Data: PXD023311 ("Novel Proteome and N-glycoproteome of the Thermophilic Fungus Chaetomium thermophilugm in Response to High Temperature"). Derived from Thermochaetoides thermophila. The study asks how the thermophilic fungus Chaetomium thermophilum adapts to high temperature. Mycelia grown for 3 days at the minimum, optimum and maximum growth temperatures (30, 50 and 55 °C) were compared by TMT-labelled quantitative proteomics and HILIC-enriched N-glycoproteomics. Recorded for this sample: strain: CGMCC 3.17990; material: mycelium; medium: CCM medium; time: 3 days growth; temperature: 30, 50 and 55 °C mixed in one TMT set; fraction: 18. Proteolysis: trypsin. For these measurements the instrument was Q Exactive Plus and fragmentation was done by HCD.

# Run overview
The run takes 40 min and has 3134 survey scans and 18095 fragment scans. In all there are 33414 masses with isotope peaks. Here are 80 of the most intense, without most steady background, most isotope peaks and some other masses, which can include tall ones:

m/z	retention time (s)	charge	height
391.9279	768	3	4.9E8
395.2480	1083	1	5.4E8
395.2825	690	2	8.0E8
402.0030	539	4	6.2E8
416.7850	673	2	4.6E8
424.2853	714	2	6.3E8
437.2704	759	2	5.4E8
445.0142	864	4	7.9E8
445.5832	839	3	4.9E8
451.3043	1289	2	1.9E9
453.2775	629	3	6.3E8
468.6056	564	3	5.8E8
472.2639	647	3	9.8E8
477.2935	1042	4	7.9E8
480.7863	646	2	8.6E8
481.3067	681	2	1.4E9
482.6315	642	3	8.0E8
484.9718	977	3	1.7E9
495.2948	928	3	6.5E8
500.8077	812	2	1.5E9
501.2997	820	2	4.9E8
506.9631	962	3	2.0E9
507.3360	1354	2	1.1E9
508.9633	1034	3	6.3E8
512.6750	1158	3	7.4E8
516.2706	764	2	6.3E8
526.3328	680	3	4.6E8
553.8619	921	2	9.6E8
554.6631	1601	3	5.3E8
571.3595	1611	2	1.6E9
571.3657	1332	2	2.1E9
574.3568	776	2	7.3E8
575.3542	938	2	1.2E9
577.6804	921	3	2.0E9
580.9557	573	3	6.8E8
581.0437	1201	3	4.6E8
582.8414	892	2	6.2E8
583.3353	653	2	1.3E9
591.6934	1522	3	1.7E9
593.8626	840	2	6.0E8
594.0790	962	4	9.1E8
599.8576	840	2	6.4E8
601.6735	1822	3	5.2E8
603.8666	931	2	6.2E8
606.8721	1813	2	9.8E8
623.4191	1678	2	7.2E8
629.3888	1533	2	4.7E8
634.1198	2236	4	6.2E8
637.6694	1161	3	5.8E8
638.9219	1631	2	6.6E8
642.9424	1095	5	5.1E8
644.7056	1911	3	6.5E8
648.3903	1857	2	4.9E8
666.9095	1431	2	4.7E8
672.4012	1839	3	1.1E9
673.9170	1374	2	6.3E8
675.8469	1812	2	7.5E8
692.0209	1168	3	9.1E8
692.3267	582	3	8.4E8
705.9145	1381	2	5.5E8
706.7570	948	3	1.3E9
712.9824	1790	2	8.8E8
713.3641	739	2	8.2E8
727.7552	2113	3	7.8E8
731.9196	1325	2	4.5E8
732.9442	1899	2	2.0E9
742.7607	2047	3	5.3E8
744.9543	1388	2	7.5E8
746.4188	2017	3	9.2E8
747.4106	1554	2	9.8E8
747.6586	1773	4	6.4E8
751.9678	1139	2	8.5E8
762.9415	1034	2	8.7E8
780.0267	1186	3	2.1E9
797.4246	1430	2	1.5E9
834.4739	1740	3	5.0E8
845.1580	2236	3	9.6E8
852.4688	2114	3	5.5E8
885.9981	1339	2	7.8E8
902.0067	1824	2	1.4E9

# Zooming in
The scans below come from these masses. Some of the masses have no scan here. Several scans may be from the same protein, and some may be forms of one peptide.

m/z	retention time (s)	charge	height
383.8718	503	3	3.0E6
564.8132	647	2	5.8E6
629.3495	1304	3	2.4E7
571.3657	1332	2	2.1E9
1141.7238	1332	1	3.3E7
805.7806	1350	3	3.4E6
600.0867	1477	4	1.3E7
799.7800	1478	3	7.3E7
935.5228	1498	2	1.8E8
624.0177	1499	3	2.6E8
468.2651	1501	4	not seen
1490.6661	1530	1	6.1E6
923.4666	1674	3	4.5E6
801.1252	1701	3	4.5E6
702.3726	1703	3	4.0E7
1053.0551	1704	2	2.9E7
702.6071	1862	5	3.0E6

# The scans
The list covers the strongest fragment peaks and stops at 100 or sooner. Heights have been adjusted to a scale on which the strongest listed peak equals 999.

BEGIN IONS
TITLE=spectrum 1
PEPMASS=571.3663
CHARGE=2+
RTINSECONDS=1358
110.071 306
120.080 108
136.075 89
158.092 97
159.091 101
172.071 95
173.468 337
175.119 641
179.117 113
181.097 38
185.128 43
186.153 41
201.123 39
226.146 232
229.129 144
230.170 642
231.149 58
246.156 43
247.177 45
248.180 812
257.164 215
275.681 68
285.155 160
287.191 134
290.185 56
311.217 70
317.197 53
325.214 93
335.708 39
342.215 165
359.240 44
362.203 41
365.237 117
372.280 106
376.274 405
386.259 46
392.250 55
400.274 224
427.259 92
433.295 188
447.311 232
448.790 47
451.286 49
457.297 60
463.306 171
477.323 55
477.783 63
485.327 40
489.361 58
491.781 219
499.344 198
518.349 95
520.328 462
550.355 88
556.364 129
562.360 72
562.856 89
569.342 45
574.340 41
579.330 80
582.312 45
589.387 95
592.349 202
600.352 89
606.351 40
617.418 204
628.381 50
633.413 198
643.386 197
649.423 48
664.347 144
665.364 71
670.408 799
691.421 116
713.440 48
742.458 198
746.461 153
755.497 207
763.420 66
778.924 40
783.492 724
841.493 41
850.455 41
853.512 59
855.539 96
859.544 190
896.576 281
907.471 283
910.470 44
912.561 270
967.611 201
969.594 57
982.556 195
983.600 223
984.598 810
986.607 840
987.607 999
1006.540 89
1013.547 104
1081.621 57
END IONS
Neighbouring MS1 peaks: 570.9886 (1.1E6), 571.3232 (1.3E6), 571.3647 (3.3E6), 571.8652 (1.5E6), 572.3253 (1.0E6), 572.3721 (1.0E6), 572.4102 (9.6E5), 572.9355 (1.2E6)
Peaks accounted for:
- 175.119: y1+ +R
- 246.156: y2+ +A
- 359.240: y3+ +I
- 643.386: y6+ +GNI
- 742.458: y7+ +V
- 855.539: y8+ +L
- 287.191: b1+ +[+229.1629]-G
- 400.274: b2+ +L
- 499.344: b3+ +V
- 556.364: b4+ +G
- 670.408: b5+ +N
- 783.492: b6+ +I
- 896.576: b7+ +I
- 967.611: b8+ +A
- 158.092: y1-NH3+
- 229.129: y2-NH3+
- 342.215: y3-NH3+
- 569.342: y5-NH3+
- 372.280: a2+
- 755.497: a6+
- 562.360: precursor-H2O++
- 562.856: precursor-NH3++
- 285.155: int GNI
- 230.170: whole tag
Top hit: [+229.1629]-GLVGNIIAR
Estimated confidence: 99%
Also possible: none found
Source protein: Nucleoside diphosphate kinase (CTHT_0064950, G0SG41, Chaetomium thermophilum)

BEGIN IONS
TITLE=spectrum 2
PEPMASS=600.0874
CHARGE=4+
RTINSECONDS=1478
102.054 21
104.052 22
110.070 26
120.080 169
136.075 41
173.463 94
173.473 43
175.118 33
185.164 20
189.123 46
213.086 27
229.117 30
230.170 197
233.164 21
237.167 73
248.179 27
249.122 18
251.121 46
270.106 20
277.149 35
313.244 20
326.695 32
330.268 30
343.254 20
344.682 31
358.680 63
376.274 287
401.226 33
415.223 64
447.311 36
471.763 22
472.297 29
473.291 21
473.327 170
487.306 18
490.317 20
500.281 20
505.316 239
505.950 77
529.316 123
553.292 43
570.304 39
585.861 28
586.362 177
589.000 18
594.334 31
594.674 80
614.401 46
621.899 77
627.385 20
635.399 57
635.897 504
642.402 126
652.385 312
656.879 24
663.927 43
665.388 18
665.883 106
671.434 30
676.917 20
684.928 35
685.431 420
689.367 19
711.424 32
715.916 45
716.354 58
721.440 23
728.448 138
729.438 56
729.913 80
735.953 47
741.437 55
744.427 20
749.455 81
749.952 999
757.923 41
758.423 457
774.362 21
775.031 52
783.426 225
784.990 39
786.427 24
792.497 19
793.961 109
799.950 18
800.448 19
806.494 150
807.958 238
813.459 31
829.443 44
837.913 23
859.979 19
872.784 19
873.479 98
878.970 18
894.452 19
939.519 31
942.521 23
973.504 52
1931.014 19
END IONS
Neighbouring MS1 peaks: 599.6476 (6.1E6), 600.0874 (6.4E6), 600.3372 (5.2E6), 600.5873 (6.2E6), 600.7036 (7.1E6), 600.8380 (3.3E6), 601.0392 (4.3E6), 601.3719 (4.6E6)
Peaks accounted for:
- 376.274: y1+ +K[+229.1629]
- 505.316: y2+ +E
- 652.385: y3+ +F
- 326.695: y3++
- 783.426: y4+ +M
- 939.519: y6+ +GV
- 343.254: b1+ +[+229.1629]-I
- 472.297: b2+ +E
- 529.316: b3+ +G
- 642.402: b4+ +L
- 729.438: b5+ +S
- 973.504: b7+ +ED
- 665.883: b8++ +K[+229.1629]
- 729.913: b9++ +Q
- 758.423: b10++ +G
- 807.958: b11++ +V
- 873.479: b12++ +M
- 487.306: y2-H2O+
- 711.424: b5-H2O+
- 656.879: b8-H2O++
- 689.367: int SEDK[+229.1629]
- 102.054: E immonium
- 104.052: M immonium
- 120.080: F immonium
- 230.170: whole tag
Top hit: [+229.1629]-IEGLSEDK[+229.1629]QGVMFEK[+229.1629]
Estimated confidence: 99%
Also possible: none found
Source protein: Trehalase (CTHT_0056580, G0SCB0, Chaetomium thermophilum)

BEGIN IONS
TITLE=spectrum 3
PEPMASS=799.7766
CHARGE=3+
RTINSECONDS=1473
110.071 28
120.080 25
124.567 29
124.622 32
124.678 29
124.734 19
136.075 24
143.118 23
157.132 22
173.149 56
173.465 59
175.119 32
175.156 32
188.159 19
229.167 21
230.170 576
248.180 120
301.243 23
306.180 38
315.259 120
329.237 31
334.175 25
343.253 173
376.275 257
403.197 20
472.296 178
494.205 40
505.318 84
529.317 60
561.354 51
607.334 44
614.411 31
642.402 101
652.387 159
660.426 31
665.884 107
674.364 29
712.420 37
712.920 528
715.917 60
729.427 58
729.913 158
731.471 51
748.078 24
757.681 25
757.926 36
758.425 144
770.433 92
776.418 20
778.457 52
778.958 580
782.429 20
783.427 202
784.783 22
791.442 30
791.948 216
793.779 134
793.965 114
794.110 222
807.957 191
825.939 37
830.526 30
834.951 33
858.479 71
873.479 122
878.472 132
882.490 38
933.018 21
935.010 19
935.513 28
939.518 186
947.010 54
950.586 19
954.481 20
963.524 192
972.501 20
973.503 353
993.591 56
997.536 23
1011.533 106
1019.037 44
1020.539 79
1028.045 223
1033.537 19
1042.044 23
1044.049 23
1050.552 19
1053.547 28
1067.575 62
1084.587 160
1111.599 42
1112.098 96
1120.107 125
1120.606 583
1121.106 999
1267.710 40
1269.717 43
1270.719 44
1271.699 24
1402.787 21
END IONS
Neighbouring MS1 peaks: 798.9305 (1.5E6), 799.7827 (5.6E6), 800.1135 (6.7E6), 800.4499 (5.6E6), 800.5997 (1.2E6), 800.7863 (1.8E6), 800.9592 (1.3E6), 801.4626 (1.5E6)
Same neutral mass as scan 2, in a different charge state and at about the same time. Shared peaks include scan 2's b10++, b11++, b12++, y1+, y2+, y3+, y4+ and y6+.
Peaks accounted for:
- 376.275: y1+ +K[+229.1629]
- 505.318: y2+ +E
- 652.387: y3+ +F
- 783.427: y4+ +M
- 882.490: y5+ +V
- 939.518: y6+ +G
- 1067.575: y7+ +Q
- 712.920: y8++ +K[+229.1629]
- 770.433: y9++ +D
- 834.951: y10++ +E
- 878.472: y11++ +S
- 935.010: y12++ +L
- 963.524: y13++ +G
- 1028.045: y14++ +E
- 343.253: b1+ +[+229.1629]-I
- 472.296: b2+ +E
- 529.317: b3+ +G
- 642.402: b4+ +L
- 729.427: b5+ +S
- 858.479: b6+ +E
- 973.503: b7+ +D
- 665.884: b8++ +K[+229.1629]
- 729.913: b9++ +Q
- 758.425: b10++ +G
- 807.957: b11++ +V
- 873.479: b12++ +M
- 947.010: b13++ +F
- 1011.533: b14++ +E
- 1050.552: y7-NH3+
- 1019.037: y14-H2O++
- 315.259: a1+
- 614.411: a4+
- 793.779: precursor-H2O+++
- 794.110: precursor-NH3+++
- 120.080: F immonium
- 230.170: whole tag
- 935.513: y12++ 13C
Top hit: [+229.1629]-IEGLSEDK[+229.1629]QGVMFEK[+229.1629]
Estimated confidence: 99%
Also possible: none found
Source protein: Trehalase (CTHT_0056580, G0SCB0, Chaetomium thermophilum)

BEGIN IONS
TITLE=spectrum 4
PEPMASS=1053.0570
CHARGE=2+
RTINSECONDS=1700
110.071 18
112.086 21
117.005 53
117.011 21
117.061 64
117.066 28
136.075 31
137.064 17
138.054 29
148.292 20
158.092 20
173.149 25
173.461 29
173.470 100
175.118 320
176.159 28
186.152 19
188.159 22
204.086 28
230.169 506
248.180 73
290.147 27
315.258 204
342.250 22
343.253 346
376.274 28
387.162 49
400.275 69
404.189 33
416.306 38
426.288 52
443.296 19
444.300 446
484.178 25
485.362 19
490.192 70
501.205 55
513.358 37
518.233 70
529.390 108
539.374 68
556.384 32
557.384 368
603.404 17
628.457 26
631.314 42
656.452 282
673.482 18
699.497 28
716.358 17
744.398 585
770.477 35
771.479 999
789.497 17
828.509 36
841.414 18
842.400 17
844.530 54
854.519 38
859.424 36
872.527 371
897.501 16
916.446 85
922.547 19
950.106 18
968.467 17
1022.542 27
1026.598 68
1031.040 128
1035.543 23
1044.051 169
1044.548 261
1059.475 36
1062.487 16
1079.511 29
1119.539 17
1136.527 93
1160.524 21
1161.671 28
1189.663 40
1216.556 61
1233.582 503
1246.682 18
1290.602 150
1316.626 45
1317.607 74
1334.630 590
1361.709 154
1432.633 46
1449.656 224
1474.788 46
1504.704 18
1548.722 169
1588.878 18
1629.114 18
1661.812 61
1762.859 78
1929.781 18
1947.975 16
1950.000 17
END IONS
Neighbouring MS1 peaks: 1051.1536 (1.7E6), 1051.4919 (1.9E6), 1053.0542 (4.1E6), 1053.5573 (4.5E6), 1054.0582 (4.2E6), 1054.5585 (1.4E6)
Peaks accounted for:
- 175.118: y1+ +R
- 290.147: y2+ +D
- 404.189: y3+ +N
- 518.233: y4+ +N
- 631.314: y5+ +I
- 744.398: y6+ +L
- 859.424: y7+ +D
- 916.446: y8+ +G
- 1079.511: y9+ +Y
- 1136.527: y10+ +G
- 1233.582: y11+ +P
- 1334.630: y12+ +T
- 1449.656: y13+ +D
- 1548.722: y14+ +V
- 1661.812: y15+ +I
- 1762.859: y16+ +T
- 343.253: b1+ +[+229.1629]-L
- 444.300: b2+ +T
- 557.384: b3+ +I
- 656.452: b4+ +V
- 771.479: b5+ +D
- 872.527: b6+ +T
- 1026.598: b8+ +PG
- 1189.663: b9+ +Y
- 1246.682: b10+ +G
- 1361.709: b11+ +D
- 1474.788: b12+ +L
- 158.092: y1-NH3+
- 387.162: y3-NH3+
- 501.205: y4-NH3+
- 841.414: y7-H2O+
- 842.400: y7-NH3+
- 1062.487: y9-NH3+
- 1216.556: y11-NH3+
- 1316.626: y12-H2O+
- 1317.607: y12-NH3+
- 1432.633: y13-NH3+
- 426.288: b2-H2O+
- 539.374: b3-H2O+
- 854.519: b6-H2O+
- 315.258: a1+
- 416.306: a2+
- 529.390: a3+
- 628.457: a4+
- 844.530: a6+
- 1161.671: a9+
- 1044.051: precursor-H2O++
- 1044.548: precursor-NH3++
- 490.192: int PGYGD
- 112.086: R-NH3 immonium
- 136.075: Y immonium
- 230.169: whole tag
Top hit: [+229.1629]-LTIVDTPGYGDLINNDR
Estimated confidence: 99%
Also possible: none found
Source protein: Putative GTP binding protein (CTHT_0001700, G0RZ49, Chaetomium thermophilum)

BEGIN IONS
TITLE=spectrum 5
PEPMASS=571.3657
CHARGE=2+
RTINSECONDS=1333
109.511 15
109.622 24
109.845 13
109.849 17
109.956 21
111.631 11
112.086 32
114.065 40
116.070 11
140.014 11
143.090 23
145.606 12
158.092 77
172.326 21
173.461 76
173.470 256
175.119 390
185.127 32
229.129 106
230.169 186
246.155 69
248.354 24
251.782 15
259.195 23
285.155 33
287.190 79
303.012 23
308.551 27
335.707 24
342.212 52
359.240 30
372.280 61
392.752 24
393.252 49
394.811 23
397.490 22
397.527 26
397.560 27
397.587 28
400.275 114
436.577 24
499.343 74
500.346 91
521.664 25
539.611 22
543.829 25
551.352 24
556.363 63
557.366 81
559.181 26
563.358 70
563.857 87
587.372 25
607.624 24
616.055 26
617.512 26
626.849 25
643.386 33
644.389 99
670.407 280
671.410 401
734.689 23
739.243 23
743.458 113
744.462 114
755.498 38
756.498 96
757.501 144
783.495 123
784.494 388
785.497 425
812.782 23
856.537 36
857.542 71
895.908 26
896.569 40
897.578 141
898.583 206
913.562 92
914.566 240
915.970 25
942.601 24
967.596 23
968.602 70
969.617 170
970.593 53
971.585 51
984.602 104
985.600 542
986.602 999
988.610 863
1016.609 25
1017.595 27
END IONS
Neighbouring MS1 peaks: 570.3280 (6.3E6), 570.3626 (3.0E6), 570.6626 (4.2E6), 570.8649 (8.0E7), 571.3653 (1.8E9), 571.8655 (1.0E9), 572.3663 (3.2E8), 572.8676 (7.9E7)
The same precursor as scan 1 and at about the same time. Shared peaks include scan 1's b4+, b5+, b6+, b7+, y1+, y2+, y3+ and y6+.
Peaks accounted for:
- 175.119: y1+ +R
- 246.155: y2+ +A
- 359.240: y3+ +I
- 643.386: y6+ +GNI
- 287.190: b1+ +[+229.1629]-G
- 400.275: b2+ +L
- 499.343: b3+ +V
- 556.363: b4+ +G
- 670.407: b5+ +N
- 783.495: b6+ +I
- 896.569: b7+ +I
- 158.092: y1-NH3+
- 229.129: y2-NH3+
- 342.212: y3-NH3+
- 259.195: a1+
- 372.280: a2+
- 755.498: a6+
- 112.086: R-NH3 immonium
- 230.169: whole tag
Top hit: [+229.1629]-GLVGNIIAR
Estimated confidence: 99%
Also possible: none found
Source protein: Nucleoside diphosphate kinase (CTHT_0064950, G0SG41, Chaetomium thermophilum)

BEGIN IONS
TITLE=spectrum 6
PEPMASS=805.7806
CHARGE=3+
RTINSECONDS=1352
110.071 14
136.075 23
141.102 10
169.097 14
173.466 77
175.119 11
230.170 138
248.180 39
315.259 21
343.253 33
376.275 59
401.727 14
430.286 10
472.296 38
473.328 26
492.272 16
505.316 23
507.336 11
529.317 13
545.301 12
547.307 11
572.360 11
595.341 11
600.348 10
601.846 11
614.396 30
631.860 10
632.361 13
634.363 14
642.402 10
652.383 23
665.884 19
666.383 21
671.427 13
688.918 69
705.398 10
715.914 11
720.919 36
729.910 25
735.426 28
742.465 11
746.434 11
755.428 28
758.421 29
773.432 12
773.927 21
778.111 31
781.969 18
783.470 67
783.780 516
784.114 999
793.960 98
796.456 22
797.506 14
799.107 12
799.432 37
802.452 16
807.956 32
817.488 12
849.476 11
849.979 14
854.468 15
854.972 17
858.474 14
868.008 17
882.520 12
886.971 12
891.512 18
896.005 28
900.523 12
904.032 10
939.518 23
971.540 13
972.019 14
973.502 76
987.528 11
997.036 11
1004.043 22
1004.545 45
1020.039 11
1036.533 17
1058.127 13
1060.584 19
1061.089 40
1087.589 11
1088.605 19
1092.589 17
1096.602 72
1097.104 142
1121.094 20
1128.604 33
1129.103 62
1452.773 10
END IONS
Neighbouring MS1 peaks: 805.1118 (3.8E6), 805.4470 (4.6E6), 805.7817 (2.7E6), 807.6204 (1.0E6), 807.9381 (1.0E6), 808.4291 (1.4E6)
Peaks accounted for:
- 376.275: y1+ +K[+229.1629]
- 505.316: y2+ +E
- 652.383: y3+ +F
- 720.919: y8++
- 343.253: b1+ +[+229.1629]-I
- 472.296: b2+ +E
- 529.317: b3+ +G
- 642.402: b4+ +L
- 858.474: b6+ +SE
- 973.502: b7+ +D
- 665.884: b8++ +K[+229.1629]
- 729.910: b9++ +Q
- 758.421: b10++ +G
- 807.956: b11++ +V
- 735.426: y4-CH4SO+
- 891.512: y6-CH4SO+
- 688.918: y8-CH4SO++
- 315.259: a1+
- 783.780: precursor-CH4SO+++
- 799.107: precursor-H2O+++
- 230.170: whole tag
- 666.383: b8++ 13C
- 784.114: precursor-CH4SO+++ 13C
Top hit: [+229.1629]-IEGLSEDK[+229.1629]QGVM[+15.9949]FEK[+229.1629] picked at isotope +2
Estimated confidence: 90%
Also possible: none found
Source protein: Trehalase (CTHT_0056580, G0SCB0, Chaetomium thermophilum)

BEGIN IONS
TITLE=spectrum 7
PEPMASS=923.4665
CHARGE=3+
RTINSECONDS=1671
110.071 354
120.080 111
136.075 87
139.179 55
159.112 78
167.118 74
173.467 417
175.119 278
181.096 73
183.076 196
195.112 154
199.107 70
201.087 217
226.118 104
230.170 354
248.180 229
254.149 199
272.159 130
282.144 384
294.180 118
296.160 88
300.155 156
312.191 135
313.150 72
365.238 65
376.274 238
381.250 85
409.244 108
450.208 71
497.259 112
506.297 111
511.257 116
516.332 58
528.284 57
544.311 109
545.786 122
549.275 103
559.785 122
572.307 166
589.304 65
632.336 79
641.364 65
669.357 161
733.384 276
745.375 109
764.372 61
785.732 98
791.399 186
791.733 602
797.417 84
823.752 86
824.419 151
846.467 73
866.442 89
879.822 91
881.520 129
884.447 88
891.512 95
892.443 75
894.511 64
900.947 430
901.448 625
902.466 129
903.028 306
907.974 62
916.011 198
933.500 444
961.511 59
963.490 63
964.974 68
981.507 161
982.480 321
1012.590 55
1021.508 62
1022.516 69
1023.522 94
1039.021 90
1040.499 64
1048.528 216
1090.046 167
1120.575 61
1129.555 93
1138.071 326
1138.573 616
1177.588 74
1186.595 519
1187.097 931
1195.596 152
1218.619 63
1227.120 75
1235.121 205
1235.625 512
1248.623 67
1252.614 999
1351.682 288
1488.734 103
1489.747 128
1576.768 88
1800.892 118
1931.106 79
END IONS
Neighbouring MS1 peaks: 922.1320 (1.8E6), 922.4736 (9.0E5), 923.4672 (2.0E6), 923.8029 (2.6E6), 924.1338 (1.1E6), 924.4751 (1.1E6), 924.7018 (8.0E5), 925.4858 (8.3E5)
Peaks accounted for:
- 175.119: y1+ +R
- 632.336: y5+
- 733.384: y6+ +T
- 846.467: y7+ +I
- 933.500: y8+ +S
- 1048.528: y9+ +D
- 1195.596: y10+ +F
- 1252.614: y11+ +G
- 1351.682: y12+ +V
- 1488.734: y13+ +H
- 1800.892: y16+ +PQS
- 900.947: y16++
- 982.480: y17++ +Y
- 1039.021: y18++ +I
- 1138.071: y20++ +PT
- 1186.595: y21++ +P
- 1235.121: y22++ +P
- 823.752: y22+++
- 201.087: b2+ +[+42.0106]-AS
- 300.155: b3+ +V
- 1177.588: y10-H2O+
- 892.443: y16-NH3++
- 1129.555: y20-NH3++
- 183.076: b2-H2O+
- 282.144: b3-H2O+
- 272.159: a3+
- 294.180: int VPP
- 296.160: int PPT
- 312.191: int PTI
- 313.150: int PQS
- 409.244: int PPTI
- 450.208: int PQSH
- 506.297: int PPPTI
- 549.275: int PQSHV
- 572.307: int PPTIY
- 669.357: int PPPTIY
- 110.071: H immonium
- 120.080: F immonium
- 136.075: Y immonium
- 901.448: y16++ 13C
- 1138.573: y20++ 13C
- 1187.097: y21++ 13C
- 1235.625: y22++ 13C
- 1489.747: y13+ 13C
Top hit: [+42.0106]-ASVPPPTIYPQSHVGFDSITSQIER
Estimated confidence: 99%
Also possible: none found
Source protein: Putative GTP binding protein (CTHT_0001700, G0RZ49, Chaetomium thermophilum)

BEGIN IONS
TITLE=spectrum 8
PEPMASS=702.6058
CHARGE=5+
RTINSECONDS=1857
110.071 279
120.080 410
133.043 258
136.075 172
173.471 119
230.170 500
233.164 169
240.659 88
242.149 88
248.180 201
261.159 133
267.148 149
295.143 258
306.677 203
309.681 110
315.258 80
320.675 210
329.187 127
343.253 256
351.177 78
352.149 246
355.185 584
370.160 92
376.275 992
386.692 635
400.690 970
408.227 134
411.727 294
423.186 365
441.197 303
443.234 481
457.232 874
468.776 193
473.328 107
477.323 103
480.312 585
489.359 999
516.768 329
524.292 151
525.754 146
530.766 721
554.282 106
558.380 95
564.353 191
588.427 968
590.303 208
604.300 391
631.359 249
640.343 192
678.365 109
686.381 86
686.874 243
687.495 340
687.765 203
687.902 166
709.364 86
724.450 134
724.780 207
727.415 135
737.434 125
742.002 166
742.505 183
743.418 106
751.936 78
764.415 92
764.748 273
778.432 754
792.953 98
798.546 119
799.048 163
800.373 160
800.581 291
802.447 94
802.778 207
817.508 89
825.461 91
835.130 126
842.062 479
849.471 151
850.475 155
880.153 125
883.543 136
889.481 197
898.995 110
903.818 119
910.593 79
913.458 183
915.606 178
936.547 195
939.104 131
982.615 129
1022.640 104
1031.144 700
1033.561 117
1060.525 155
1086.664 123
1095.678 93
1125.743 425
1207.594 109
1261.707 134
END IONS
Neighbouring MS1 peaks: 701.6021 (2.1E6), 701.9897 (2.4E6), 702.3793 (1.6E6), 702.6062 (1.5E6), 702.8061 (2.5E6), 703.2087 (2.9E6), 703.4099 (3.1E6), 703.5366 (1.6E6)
Peaks accounted for:
- 376.275: y1+ +K[+229.1629]
- 489.359: y2+ +L
- 588.427: y3+ +V
- 687.495: y4+ +V
- 800.581: y5+ +I
- 915.606: y6+ +D
- 1125.743: y8+ +PI
- 742.002: y9++ +K[+229.1629]
- 798.546: y10++ +L
- 842.062: y11++ +S
- 910.593: y12++ +H
- 939.104: y13++ +G
- 982.615: y14++ +S
- 1031.144: y15++ +P
- 687.765: y15+++
- 343.253: b1+ +[+229.1629]-I
- 480.312: b2+ +H
- 240.659: b2++
- 640.343: b3+ +C[+57.0215]
- 320.675: b3++
- 800.373: b4+ +C[+57.0215]
- 400.690: b4++
- 913.458: b5+ +L
- 457.232: b5++
- 1060.525: b6+ +F
- 530.766: b6++
- 1207.594: b7+ +F
- 604.300: b7++
- 903.818: b19+++
- 1086.664: y16-NH3++
- 315.258: a1+
- 233.164: int LF-CO
- 242.149: int IQ
- 261.159: int LF
- 267.148: int FF-CO
- 295.143: int FF
- 408.227: int LFF
- 558.380: int SLK[+229.1629]
- 110.071: H immonium
- 120.080: F immonium
- 133.043: C(cam) immonium
- 230.170: whole tag
- 742.505: y9++ 13C
- 799.048: y10++ 13C
Top hit: [+229.1629]-IHC[+57.0215]C[+57.0215]LFFIQPSGHSLK[+229.1629]PIDIVVLK[+229.1629]
Estimated confidence: 99%
Also possible: none found
Source protein: Putative GTP binding protein (CTHT_0001700, G0RZ49, Chaetomium thermophilum)

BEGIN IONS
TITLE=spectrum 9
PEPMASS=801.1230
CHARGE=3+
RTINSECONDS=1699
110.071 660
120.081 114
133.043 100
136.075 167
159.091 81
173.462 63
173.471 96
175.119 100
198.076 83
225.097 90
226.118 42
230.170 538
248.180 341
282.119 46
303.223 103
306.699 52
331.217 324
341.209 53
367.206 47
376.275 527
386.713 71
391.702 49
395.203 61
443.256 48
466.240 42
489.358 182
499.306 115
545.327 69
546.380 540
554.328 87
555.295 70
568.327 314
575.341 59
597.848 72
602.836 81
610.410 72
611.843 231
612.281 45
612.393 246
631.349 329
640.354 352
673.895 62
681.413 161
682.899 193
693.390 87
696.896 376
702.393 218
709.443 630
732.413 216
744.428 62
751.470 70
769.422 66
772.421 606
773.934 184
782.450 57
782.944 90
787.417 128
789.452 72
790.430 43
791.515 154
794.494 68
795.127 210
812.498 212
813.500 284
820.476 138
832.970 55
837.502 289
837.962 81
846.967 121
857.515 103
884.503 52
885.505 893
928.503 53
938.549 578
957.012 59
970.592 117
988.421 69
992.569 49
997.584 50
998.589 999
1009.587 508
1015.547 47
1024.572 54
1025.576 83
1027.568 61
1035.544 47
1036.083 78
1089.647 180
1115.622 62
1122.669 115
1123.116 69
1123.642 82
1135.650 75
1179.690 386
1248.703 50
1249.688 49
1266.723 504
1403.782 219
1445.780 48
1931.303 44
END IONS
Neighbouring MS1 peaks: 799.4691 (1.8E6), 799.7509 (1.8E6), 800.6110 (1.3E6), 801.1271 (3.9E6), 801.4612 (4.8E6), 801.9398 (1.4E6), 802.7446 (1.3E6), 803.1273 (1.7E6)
Peaks accounted for:
- 376.275: y1+ +K[+229.1629]
- 489.358: y2+ +L
- 546.380: y3+ +G
- 709.443: y4+ +Y
- 837.502: y5+ +Q
- 938.549: y6+ +T
- 1009.587: y7+ +A
- 1122.669: y8+ +L
- 1179.690: y9+ +G
- 1266.723: y10+ +S
- 1403.782: y11+ +H
- 702.393: y11++
- 1036.083: y17++
- 331.217: b1+ +[+229.1629]-T
- 499.306: b3+ +PA
- 612.393: b4+ +L
- 772.421: b5+ +C[+57.0215]
- 885.505: b6+ +L
- 998.589: b7+ +I
- 1135.650: b8+ +H
- 568.327: b8++
- 611.843: b9++ +S
- 640.354: b10++ +G
- 696.896: b11++ +L
- 732.413: b12++ +A
- 782.944: b13++ +T
- 846.967: b14++ +Q
- 928.503: b15++ +Y
- 957.012: b16++ +G
- 820.476: y5-NH3+
- 1248.703: y10-H2O+
- 1249.688: y10-NH3+
- 693.390: y11-H2O++
- 1027.568: y17-NH3++
- 602.836: b9-H2O++
- 631.349: b10-H2O++
- 773.934: b13-H2O++
- 837.962: b14-H2O++
- 303.223: a1+
- 744.428: a5+
- 857.515: a6+
- 970.592: a7+
- 795.127: precursor-H2O+++
- 225.097: int HS
- 282.119: int HSG
- 395.203: int IHSG
- 555.295: int PALC[+57.0215]L
- 110.071: H immonium
- 133.043: C(cam) immonium
- 136.075: Y immonium
- 230.170: whole tag
Top hit: [+229.1629]-TPALC[+57.0215]LIHSGLATQYGLK[+229.1629]
Estimated confidence: 99%
Also possible: none found
Source protein: Putative chromatin structure remodeling complex protein (CTHT_0037900, G0S882, Chaetomium thermophilum)
Likely co-fragmented peptide: [+229.1629]-TMLPDPVQTVLR (2+, m/z 799.96): y1+ 175.119, b3+ 575.341, b5+ 787.417, y7+ 812.498, y9+ 1024.572

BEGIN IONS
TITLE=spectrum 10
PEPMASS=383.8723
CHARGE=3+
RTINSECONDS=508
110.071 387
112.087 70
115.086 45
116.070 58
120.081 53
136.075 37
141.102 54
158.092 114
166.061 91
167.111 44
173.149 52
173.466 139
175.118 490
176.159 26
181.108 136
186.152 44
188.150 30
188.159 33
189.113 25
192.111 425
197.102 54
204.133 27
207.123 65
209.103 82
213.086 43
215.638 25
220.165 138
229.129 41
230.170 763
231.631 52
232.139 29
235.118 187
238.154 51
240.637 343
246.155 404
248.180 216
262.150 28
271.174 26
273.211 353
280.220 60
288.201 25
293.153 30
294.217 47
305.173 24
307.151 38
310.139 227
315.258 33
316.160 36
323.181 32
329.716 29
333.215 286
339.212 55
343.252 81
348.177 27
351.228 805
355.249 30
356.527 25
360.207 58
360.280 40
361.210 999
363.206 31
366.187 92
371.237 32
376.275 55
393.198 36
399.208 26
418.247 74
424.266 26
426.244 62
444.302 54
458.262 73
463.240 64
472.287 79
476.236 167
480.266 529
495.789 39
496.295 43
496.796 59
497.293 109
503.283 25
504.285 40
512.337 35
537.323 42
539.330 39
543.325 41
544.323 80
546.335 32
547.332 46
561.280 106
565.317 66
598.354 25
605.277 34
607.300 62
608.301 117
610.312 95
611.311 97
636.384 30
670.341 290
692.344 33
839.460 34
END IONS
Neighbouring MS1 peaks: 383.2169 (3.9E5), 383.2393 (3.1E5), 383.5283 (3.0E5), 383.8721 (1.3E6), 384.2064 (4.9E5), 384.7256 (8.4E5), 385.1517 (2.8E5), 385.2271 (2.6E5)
Peaks accounted for:
- 175.118: y1+ +R
- 246.155: y2+ +A
- 192.111: y3++ +H
- 480.266: y4+ +P
- 240.637: y4++
- 692.344: y6+ +PD
- 361.210: b1+ +[+229.1629]-M
- 458.262: b2+ +P
- 670.341: b4+ +PD
- 158.092: y1-NH3+
- 229.129: y2-NH3+
- 366.187: y3-NH3+
- 463.240: y4-NH3+
- 333.215: a1+
- 181.108: int HA-CO
- 207.123: int PH-CO
- 209.103: int HA
- 213.086: int PD
- 235.118: int PH
- 310.139: int PPD
- 110.071: H immonium
- 112.087: R-NH3 immonium
- 230.170: whole tag
Top hit: [+229.1629]-MPPDPHAR
Estimated confidence: 99%
Also possible: none found
Source protein: Small ribosomal subunit protein uS5m (CTHT_0005690, G0RY75, Chaetomium thermophilum)

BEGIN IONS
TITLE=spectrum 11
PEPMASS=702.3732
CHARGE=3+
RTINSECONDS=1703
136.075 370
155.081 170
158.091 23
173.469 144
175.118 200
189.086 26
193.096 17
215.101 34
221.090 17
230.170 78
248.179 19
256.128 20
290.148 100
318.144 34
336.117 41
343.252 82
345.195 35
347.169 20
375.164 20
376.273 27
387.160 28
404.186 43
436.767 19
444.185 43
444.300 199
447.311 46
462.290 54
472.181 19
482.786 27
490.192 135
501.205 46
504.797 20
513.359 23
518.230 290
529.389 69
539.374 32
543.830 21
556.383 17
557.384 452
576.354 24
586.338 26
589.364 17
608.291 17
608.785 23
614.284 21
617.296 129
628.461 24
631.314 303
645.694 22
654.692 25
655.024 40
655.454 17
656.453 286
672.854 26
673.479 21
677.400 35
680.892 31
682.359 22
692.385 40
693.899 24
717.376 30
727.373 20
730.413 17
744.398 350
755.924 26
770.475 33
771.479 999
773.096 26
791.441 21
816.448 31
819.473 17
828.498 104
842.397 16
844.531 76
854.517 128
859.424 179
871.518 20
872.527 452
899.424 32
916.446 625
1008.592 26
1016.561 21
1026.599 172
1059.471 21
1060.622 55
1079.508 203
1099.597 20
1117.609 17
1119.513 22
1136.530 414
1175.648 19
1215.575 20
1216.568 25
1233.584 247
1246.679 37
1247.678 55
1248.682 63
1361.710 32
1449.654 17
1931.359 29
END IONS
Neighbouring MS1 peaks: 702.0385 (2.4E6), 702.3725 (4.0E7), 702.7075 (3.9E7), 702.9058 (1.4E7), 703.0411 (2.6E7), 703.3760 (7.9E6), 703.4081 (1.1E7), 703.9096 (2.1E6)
Same neutral mass as scan 4, in a different charge state and at about the same time. The peaks in common include scan 4's y5+, y6+, y7+, y8+, y9+, y10+, y11+ and y13+.
Peaks accounted for:
- 175.118: y1+ +R
- 290.148: y2+ +D
- 404.186: y3+ +N
- 518.230: y4+ +N
- 631.314: y5+ +I
- 744.398: y6+ +L
- 859.424: y7+ +D
- 916.446: y8+ +G
- 1079.508: y9+ +Y
- 1136.530: y10+ +G
- 1233.584: y11+ +P
- 617.296: y11++
- 1449.654: y13+ +DT
- 343.252: b1+ +[+229.1629]-L
- 444.300: b2+ +T
- 557.384: b3+ +I
- 656.453: b4+ +V
- 771.479: b5+ +D
- 872.527: b6+ +T
- 1026.599: b8+ +PG
- 1246.679: b10+ +YG
- 1361.710: b11+ +D
- 158.091: y1-NH3+
- 387.160: y3-NH3+
- 501.205: y4-NH3+
- 614.284: y5-NH3+
- 727.373: y6-NH3+
- 842.397: y7-NH3+
- 899.424: y8-NH3+
- 1119.513: y10-NH3+
- 1215.575: y11-H2O+
- 608.291: y11-H2O++
- 608.785: y11-NH3++
- 539.374: b3-H2O+
- 854.517: b6-H2O+
- 1008.592: b8-H2O+
- 529.389: a3+
- 628.461: a4+
- 844.531: a6+
- 155.081: int PG
- 193.096: int GY-CO
- 215.101: int VD
- 221.090: int GY
- 256.128: int TPG
- 318.144: int PGY
- 336.117: int YGD
- 375.164: int PGYG
- 490.192: int PGYGD
- 136.075: Y immonium
- 230.170: whole tag
- 1216.568: y11-H2O+ 13C
- 1247.678: b10+ 13C
- 1248.682: b10+ 13C2
Top hit: [+229.1629]-LTIVDTPGYGDLINNDR
Estimated confidence: 99%
Also possible: none found
Source protein: Putative GTP binding protein (CTHT_0001700, G0RZ49, Chaetomium thermophilum)
Likely co-fragmented peptide: [+229.1629]-DLQMVSLTLR (2+, m/z 702.91): b3+ 586.338, y5+ 589.364, b4+ 717.376, b5+ 816.448, y7+ 819.473, b7+ 1016.561, y9+ 1060.622, b8+ 1117.609

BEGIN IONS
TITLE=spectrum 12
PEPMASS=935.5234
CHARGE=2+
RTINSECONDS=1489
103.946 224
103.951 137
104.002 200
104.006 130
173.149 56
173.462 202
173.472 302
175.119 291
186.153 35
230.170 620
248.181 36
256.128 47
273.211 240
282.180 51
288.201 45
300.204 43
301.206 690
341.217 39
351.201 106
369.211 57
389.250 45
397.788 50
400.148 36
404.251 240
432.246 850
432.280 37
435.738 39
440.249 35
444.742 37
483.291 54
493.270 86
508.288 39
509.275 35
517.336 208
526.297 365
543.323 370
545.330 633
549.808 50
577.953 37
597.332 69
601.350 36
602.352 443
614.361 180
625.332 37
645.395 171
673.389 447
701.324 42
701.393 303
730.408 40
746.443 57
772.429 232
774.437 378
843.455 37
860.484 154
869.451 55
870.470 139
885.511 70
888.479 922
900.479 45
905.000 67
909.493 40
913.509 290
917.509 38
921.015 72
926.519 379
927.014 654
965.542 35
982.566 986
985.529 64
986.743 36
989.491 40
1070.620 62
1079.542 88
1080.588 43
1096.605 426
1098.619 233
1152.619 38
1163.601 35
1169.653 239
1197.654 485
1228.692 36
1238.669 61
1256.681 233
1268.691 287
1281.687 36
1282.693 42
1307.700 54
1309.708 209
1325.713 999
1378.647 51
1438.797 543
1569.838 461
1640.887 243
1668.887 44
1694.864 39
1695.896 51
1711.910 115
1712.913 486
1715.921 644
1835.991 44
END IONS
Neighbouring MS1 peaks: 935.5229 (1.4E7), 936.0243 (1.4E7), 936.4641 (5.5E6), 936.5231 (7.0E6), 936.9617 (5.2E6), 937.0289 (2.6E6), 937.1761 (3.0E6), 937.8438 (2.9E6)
Peaks accounted for:
- 175.119: y1+ +R
- 288.201: y2+ +I
- 389.250: y3+ +T
- 543.323: y5+ +PG
- 614.361: y6+ +A
- 701.393: y7+ +S
- 772.429: y8+ +A
- 885.511: y9+ +L
- 982.566: y10+ +P
- 1096.605: y11+ +N
- 1197.654: y12+ +T
- 1268.691: y13+ +A
- 1325.713: y14+ +G
- 1438.797: y15+ +L
- 1569.838: y16+ +M
- 301.206: b1+ +[+229.1629]-A
- 432.246: b2+ +M
- 545.330: b3+ +L
- 602.352: b4+ +G
- 673.389: b5+ +A
- 774.437: b6+ +T
- 888.479: b7+ +N
- 985.529: b8+ +P
- 1098.619: b9+ +L
- 1169.653: b10+ +A
- 1256.681: b11+ +S
- 526.297: y5-NH3+
- 597.332: y6-NH3+
- 965.542: y10-NH3+
- 1307.700: y14-H2O+
- 870.470: b7-H2O+
- 1152.619: b10-NH3+
- 1238.669: b11-H2O+
- 1309.708: b12-H2O+
- 273.211: a1+
- 404.251: a2+
- 517.336: a3+
- 645.395: a5+
- 746.443: a6+
- 860.484: a7+
- 1070.620: a9+
- 1228.692: a11+
- 926.519: precursor-H2O++
- 927.014: precursor-NH3++
- 256.128: int SAP
- 282.180: int PLA
- 369.211: int PLAS
- 440.249: int PLASA
- 230.170: whole tag
Top hit: [+229.1629]-AMLGATNPLASAPGTIR
Estimated confidence: 99%
Also possible: none found
Source protein: Nucleoside diphosphate kinase (CTHT_0064950, G0SG41, Chaetomium thermophilum)

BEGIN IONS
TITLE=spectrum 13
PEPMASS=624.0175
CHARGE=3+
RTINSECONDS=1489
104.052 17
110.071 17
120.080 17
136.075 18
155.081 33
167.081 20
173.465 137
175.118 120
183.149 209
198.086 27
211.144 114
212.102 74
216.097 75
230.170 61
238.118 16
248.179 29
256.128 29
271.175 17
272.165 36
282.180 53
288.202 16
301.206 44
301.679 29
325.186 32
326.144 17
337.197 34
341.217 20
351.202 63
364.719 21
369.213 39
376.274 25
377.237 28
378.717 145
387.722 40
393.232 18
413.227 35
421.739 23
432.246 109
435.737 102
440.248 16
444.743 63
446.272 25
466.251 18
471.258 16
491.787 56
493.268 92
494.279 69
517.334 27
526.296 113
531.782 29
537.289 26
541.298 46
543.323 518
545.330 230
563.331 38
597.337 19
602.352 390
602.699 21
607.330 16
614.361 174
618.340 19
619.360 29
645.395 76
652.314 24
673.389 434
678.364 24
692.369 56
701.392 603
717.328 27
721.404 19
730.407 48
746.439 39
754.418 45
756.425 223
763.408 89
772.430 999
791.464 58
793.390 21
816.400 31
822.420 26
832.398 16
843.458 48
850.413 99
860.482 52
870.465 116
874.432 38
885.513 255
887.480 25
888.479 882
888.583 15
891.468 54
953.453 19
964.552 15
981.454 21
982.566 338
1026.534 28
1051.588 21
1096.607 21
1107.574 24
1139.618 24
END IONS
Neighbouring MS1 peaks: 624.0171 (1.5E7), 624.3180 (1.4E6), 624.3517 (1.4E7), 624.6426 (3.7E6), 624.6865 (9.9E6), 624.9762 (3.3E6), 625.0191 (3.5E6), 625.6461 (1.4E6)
The same neutral mass as scan 12, at another charge and at about the same time. The peaks in common include scan 12's y2+, y5+, y6+, y7+, y8+, y9+, y10+ and y11+.
Peaks accounted for:
- 175.118: y1+ +R
- 288.202: y2+ +I
- 446.272: y4+ +GT
- 543.323: y5+ +P
- 272.165: y5++
- 614.361: y6+ +A
- 701.392: y7+ +S
- 351.202: y7++
- 772.430: y8+ +A
- 885.513: y9+ +L
- 982.566: y10+ +P
- 491.787: y10++
- 1096.607: y11+ +N
- 301.206: b1+ +[+229.1629]-A
- 432.246: b2+ +M
- 545.330: b3+ +L
- 602.352: b4+ +G
- 673.389: b5+ +A
- 888.479: b7+ +TN
- 271.175: y2-NH3+
- 526.296: y5-NH3+
- 597.337: y6-NH3+
- 754.418: y8-H2O+
- 964.552: y10-H2O+
- 756.425: b6-H2O+
- 870.465: b7-H2O+
- 517.334: a3+
- 645.395: a5+
- 860.482: a7+
- 618.340: precursor-NH3+++
- 155.081: int PG
- 183.149: int PL-CO
- 198.086: int TN-H2O
- 211.144: int PL
- 212.102: int NP
- 216.097: int TN
- 238.118: int SAP-H2O
- 256.128: int SAP
- 282.180: int PLA
- 325.186: int NPL
- 369.213: int PLAS
- 440.248: int PLASA
- 104.052: M immonium
- 230.170: whole tag
Top hit: [+229.1629]-AMLGATNPLASAPGTIR
Estimated confidence: 99%
Also possible: none found
Source protein: Nucleoside diphosphate kinase (CTHT_0064950, G0SG41, Chaetomium thermophilum)

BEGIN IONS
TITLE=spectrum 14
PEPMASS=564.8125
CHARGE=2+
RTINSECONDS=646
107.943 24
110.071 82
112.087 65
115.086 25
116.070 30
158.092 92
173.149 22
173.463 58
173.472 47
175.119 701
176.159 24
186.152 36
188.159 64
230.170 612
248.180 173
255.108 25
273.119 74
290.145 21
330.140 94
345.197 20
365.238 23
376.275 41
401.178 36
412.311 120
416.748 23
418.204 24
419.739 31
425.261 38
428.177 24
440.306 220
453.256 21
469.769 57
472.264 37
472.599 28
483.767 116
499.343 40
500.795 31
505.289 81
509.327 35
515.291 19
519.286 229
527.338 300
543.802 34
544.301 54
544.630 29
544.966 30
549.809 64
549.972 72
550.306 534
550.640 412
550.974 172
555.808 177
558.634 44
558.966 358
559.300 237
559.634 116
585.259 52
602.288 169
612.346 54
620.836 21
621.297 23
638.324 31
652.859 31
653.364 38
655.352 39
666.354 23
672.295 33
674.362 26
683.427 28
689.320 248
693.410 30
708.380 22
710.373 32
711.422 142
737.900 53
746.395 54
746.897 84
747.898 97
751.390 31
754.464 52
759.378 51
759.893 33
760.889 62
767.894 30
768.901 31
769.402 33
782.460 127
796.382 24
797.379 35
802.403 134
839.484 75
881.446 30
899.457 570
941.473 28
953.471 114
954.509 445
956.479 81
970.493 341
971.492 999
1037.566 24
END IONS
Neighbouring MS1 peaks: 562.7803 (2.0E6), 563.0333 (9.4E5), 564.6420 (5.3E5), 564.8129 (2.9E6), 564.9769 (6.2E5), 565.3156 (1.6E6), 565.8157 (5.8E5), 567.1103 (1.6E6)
Peaks accounted for:
- 175.119: y1+ +R
- 290.145: y2+ +D
- 418.204: y4+ +AG
- 602.288: y6+ +PS
- 689.320: y7+ +S
- 802.403: y8+ +I
- 440.306: b2+ +[+229.1629]-PI
- 527.338: b3+ +S
- 711.422: b5+ +PS
- 782.460: b6+ +A
- 839.484: b7+ +G
- 954.509: b8+ +D
- 158.092: y1-NH3+
- 273.119: y2-NH3+
- 330.140: y3-NH3+
- 401.178: y4-NH3+
- 585.259: y6-NH3+
- 672.295: y7-NH3+
- 509.327: b3-H2O+
- 693.410: b5-H2O+
- 412.311: a2+
- 499.343: a3+
- 683.427: a5+
- 754.464: a6+
- 555.808: precursor-H2O++
- 428.177: int PSAGD
- 112.087: R-NH3 immonium
- 230.170: whole tag
Top hit: [+229.1629]-PISPSAGDR
Estimated confidence: 99%
Also possible: none found
Source protein: Putative GTP binding protein (CTHT_0001700, G0RZ49, Chaetomium thermophilum)

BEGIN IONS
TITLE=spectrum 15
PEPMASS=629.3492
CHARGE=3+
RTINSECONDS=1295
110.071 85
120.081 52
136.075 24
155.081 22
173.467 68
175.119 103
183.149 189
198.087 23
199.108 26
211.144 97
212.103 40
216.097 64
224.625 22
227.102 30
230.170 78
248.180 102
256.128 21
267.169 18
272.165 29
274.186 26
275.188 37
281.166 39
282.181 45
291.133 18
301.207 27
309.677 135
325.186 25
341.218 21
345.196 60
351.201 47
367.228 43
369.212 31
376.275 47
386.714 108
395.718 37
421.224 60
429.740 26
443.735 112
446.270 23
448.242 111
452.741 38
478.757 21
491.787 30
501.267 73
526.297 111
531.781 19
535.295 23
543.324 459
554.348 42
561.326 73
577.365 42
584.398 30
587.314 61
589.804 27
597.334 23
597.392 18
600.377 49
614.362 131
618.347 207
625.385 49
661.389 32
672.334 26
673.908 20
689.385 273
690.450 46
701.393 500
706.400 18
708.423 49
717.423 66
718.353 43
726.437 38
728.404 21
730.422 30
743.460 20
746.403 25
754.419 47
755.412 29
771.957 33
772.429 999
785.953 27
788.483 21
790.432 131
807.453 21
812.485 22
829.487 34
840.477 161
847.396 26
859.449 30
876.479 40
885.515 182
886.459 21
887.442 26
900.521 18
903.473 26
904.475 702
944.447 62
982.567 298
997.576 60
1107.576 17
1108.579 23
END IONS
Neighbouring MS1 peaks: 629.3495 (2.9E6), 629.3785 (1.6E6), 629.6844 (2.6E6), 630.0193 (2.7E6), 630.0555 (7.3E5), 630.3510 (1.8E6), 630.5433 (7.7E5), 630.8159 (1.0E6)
Relative to scan 12, the neutral mass is about 15.99 Da heavier. Recurring here: that scan's b1+, y1+, y5+, y6+, y7+, y8+, y9+ and y10+. Shifted by that mass: that scan's b2+ to 448.242, b3+ to 561.326, b4+ to 618.347, b5+ to 689.385, b6+ to 790.432.
Peaks accounted for:
- 175.119: y1+ +R
- 446.270: y4+ +GTI
- 543.324: y5+ +P
- 272.165: y5++
- 614.362: y6+ +A
- 701.393: y7+ +S
- 351.201: y7++
- 772.429: y8+ +A
- 386.714: y8++
- 885.515: y9+ +L
- 982.567: y10+ +P
- 491.787: y10++
- 301.207: b1+ +[+229.1629]-A
- 448.242: b2+ +M[+15.9949]
- 561.326: b3+ +L
- 618.347: b4+ +G
- 689.385: b5+ +A
- 790.432: b6+ +T
- 904.475: b7+ +N
- 526.297: y5-NH3+
- 597.334: y6-NH3+
- 754.419: y8-H2O+
- 554.348: b4-CH4SO+
- 625.385: b5-CH4SO+
- 726.437: b6-CH4SO+
- 840.477: b7-CH4SO+
- 886.459: b7-H2O+
- 887.442: b7-NH3+
- 661.389: a5+
- 876.479: a7+
- 155.081: int PG
- 183.149: int PL-CO
- 198.087: int TN-H2O
- 211.144: int PL
- 212.103: int NP
- 216.097: int TN
- 256.128: int SAP
- 282.181: int PLA
- 325.186: int NPL
- 369.212: int PLAS
- 230.170: whole tag
Top hit: [+229.1629]-AM[+15.9949]LGATNPLASAPGTIR
Estimated confidence: 99%
Also possible: none found
Source protein: Nucleoside diphosphate kinase (CTHT_0064950, G0SG41, Chaetomium thermophilum)

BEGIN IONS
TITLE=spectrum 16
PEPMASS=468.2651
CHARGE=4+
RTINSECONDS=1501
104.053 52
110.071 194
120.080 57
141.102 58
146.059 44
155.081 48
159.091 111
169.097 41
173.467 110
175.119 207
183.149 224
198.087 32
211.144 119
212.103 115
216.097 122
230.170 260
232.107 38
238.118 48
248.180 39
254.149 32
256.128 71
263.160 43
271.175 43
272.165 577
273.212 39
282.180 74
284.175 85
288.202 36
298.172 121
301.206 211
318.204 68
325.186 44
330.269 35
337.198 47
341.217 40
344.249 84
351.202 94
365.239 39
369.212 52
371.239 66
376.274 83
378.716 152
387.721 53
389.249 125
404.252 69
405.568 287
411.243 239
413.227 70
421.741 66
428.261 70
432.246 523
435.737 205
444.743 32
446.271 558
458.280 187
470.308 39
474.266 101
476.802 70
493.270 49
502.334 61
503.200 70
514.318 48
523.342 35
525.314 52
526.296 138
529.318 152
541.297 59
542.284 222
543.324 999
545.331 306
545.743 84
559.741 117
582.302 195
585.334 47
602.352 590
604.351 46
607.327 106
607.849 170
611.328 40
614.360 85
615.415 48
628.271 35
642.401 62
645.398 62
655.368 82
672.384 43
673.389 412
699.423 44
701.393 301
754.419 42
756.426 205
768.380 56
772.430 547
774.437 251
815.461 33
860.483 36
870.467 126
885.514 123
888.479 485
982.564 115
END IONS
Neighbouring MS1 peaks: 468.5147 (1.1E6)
Same neutral mass as scan 13, in a different charge state and at about the same time. Recurring here: scan 13's y5+, y5++, y6+, y7+, y7++, y8+, y9+ and y10+.
Peaks accounted for:
- 175.119: y1+ +R
- 288.202: y2+ +I
- 389.249: y3+ +T
- 446.271: y4+ +G
- 543.324: y5+ +P
- 272.165: y5++
- 614.360: y6+ +A
- 701.393: y7+ +S
- 351.202: y7++
- 772.430: y8+ +A
- 885.514: y9+ +L
- 982.564: y10+ +P
- 301.206: b1+ +[+229.1629]-A
- 432.246: b2+ +M
- 545.331: b3+ +L
- 602.352: b4+ +G
- 673.389: b5+ +A
- 774.437: b6+ +T
- 888.479: b7+ +N
- 271.175: y2-NH3+
- 371.239: y3-H2O+
- 428.261: y4-H2O+
- 525.314: y5-H2O+
- 526.296: y5-NH3+
- 263.160: y5-H2O++
- 754.419: y8-H2O+
- 756.426: b6-H2O+
- 870.467: b7-H2O+
- 273.212: a1+
- 404.252: a2+
- 645.398: a5+
- 860.483: a7+
- 141.102: int AP-CO
- 155.081: int PG
- 169.097: int AP
- 183.149: int PL-CO
- 198.087: int TN-H2O
- 211.144: int PL
- 212.103: int NP
- 216.097: int TN
- 238.118: int SAP-H2O
- 256.128: int SAP
- 282.180: int PLA
- 325.186: int NPL
- 369.212: int PLAS
- 104.053: M immonium
- 230.170: whole tag
Top hit: [+229.1629]-AMLGATNPLASAPGTIR
Estimated confidence: 99%
Also possible: none found
Source protein: Nucleoside diphosphate kinase (CTHT_0064950, G0SG41, Chaetomium thermophilum)

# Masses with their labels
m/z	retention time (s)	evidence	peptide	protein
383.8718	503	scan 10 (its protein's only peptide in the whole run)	[+229.1629]-MPPDPHAR	Small ribosomal subunit protein uS5m (G0RY75) (rests on one peptide)
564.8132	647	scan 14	[+229.1629]-PISPSAGDR	Putative GTP binding protein (G0RZ49)
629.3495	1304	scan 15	[+229.1629]-AM[+15.9949]LGATNPLASAPGTIR	Nucleoside diphosphate kinase (G0SG41)
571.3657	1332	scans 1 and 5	[+229.1629]-GLVGNIIAR	Nucleoside diphosphate kinase (G0SG41)
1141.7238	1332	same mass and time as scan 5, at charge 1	[+229.1629]-GLVGNIIAR	Nucleoside diphosphate kinase (G0SG41)
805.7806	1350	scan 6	[+229.1629]-IEGLSEDK[+229.1629]QGVM[+15.9949]FEK[+229.1629] picked at isotope +2	Trehalase (G0SCB0)
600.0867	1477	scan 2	[+229.1629]-IEGLSEDK[+229.1629]QGVMFEK[+229.1629]	Trehalase (G0SCB0)
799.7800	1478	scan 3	[+229.1629]-IEGLSEDK[+229.1629]QGVMFEK[+229.1629]	Trehalase (G0SCB0)
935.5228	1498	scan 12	[+229.1629]-AMLGATNPLASAPGTIR	Nucleoside diphosphate kinase (G0SG41)
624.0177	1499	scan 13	[+229.1629]-AMLGATNPLASAPGTIR	Nucleoside diphosphate kinase (G0SG41)
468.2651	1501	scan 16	[+229.1629]-AMLGATNPLASAPGTIR	Nucleoside diphosphate kinase (G0SG41)
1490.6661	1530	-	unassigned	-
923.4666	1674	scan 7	[+42.0106]-ASVPPPTIYPQSHVGFDSITSQIER	Putative GTP binding protein (G0RZ49)
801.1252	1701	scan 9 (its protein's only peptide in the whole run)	[+229.1629]-TPALC[+57.0215]LIHSGLATQYGLK[+229.1629]	Putative chromatin structure remodeling complex protein (G0S882) (rests on one peptide)
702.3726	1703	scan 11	[+229.1629]-LTIVDTPGYGDLINNDR	Putative GTP binding protein (G0RZ49)
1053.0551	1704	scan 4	[+229.1629]-LTIVDTPGYGDLINNDR	Putative GTP binding protein (G0RZ49)
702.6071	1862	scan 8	[+229.1629]-IHC[+57.0215]C[+57.0215]LFFIQPSGHSLK[+229.1629]PIDIVVLK[+229.1629]	Putative GTP binding protein (G0RZ49)

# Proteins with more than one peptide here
- Scans 1, 5, 12, 13, 15 and 16: 2 peptides of Nucleoside diphosphate kinase (CTHT_0064950, G0SG41, Chaetomium thermophilum). These scans cover residues 19-27 and 89-105 of its 152 residues.
- Scans 4, 7, 8, 11 and 14: 4 peptides of Putative GTP binding protein (CTHT_0001700, G0RZ49, Chaetomium thermophilum). These scans cover residues 2-26, 94-110, 144-167 and 319-327 of its 343 residues.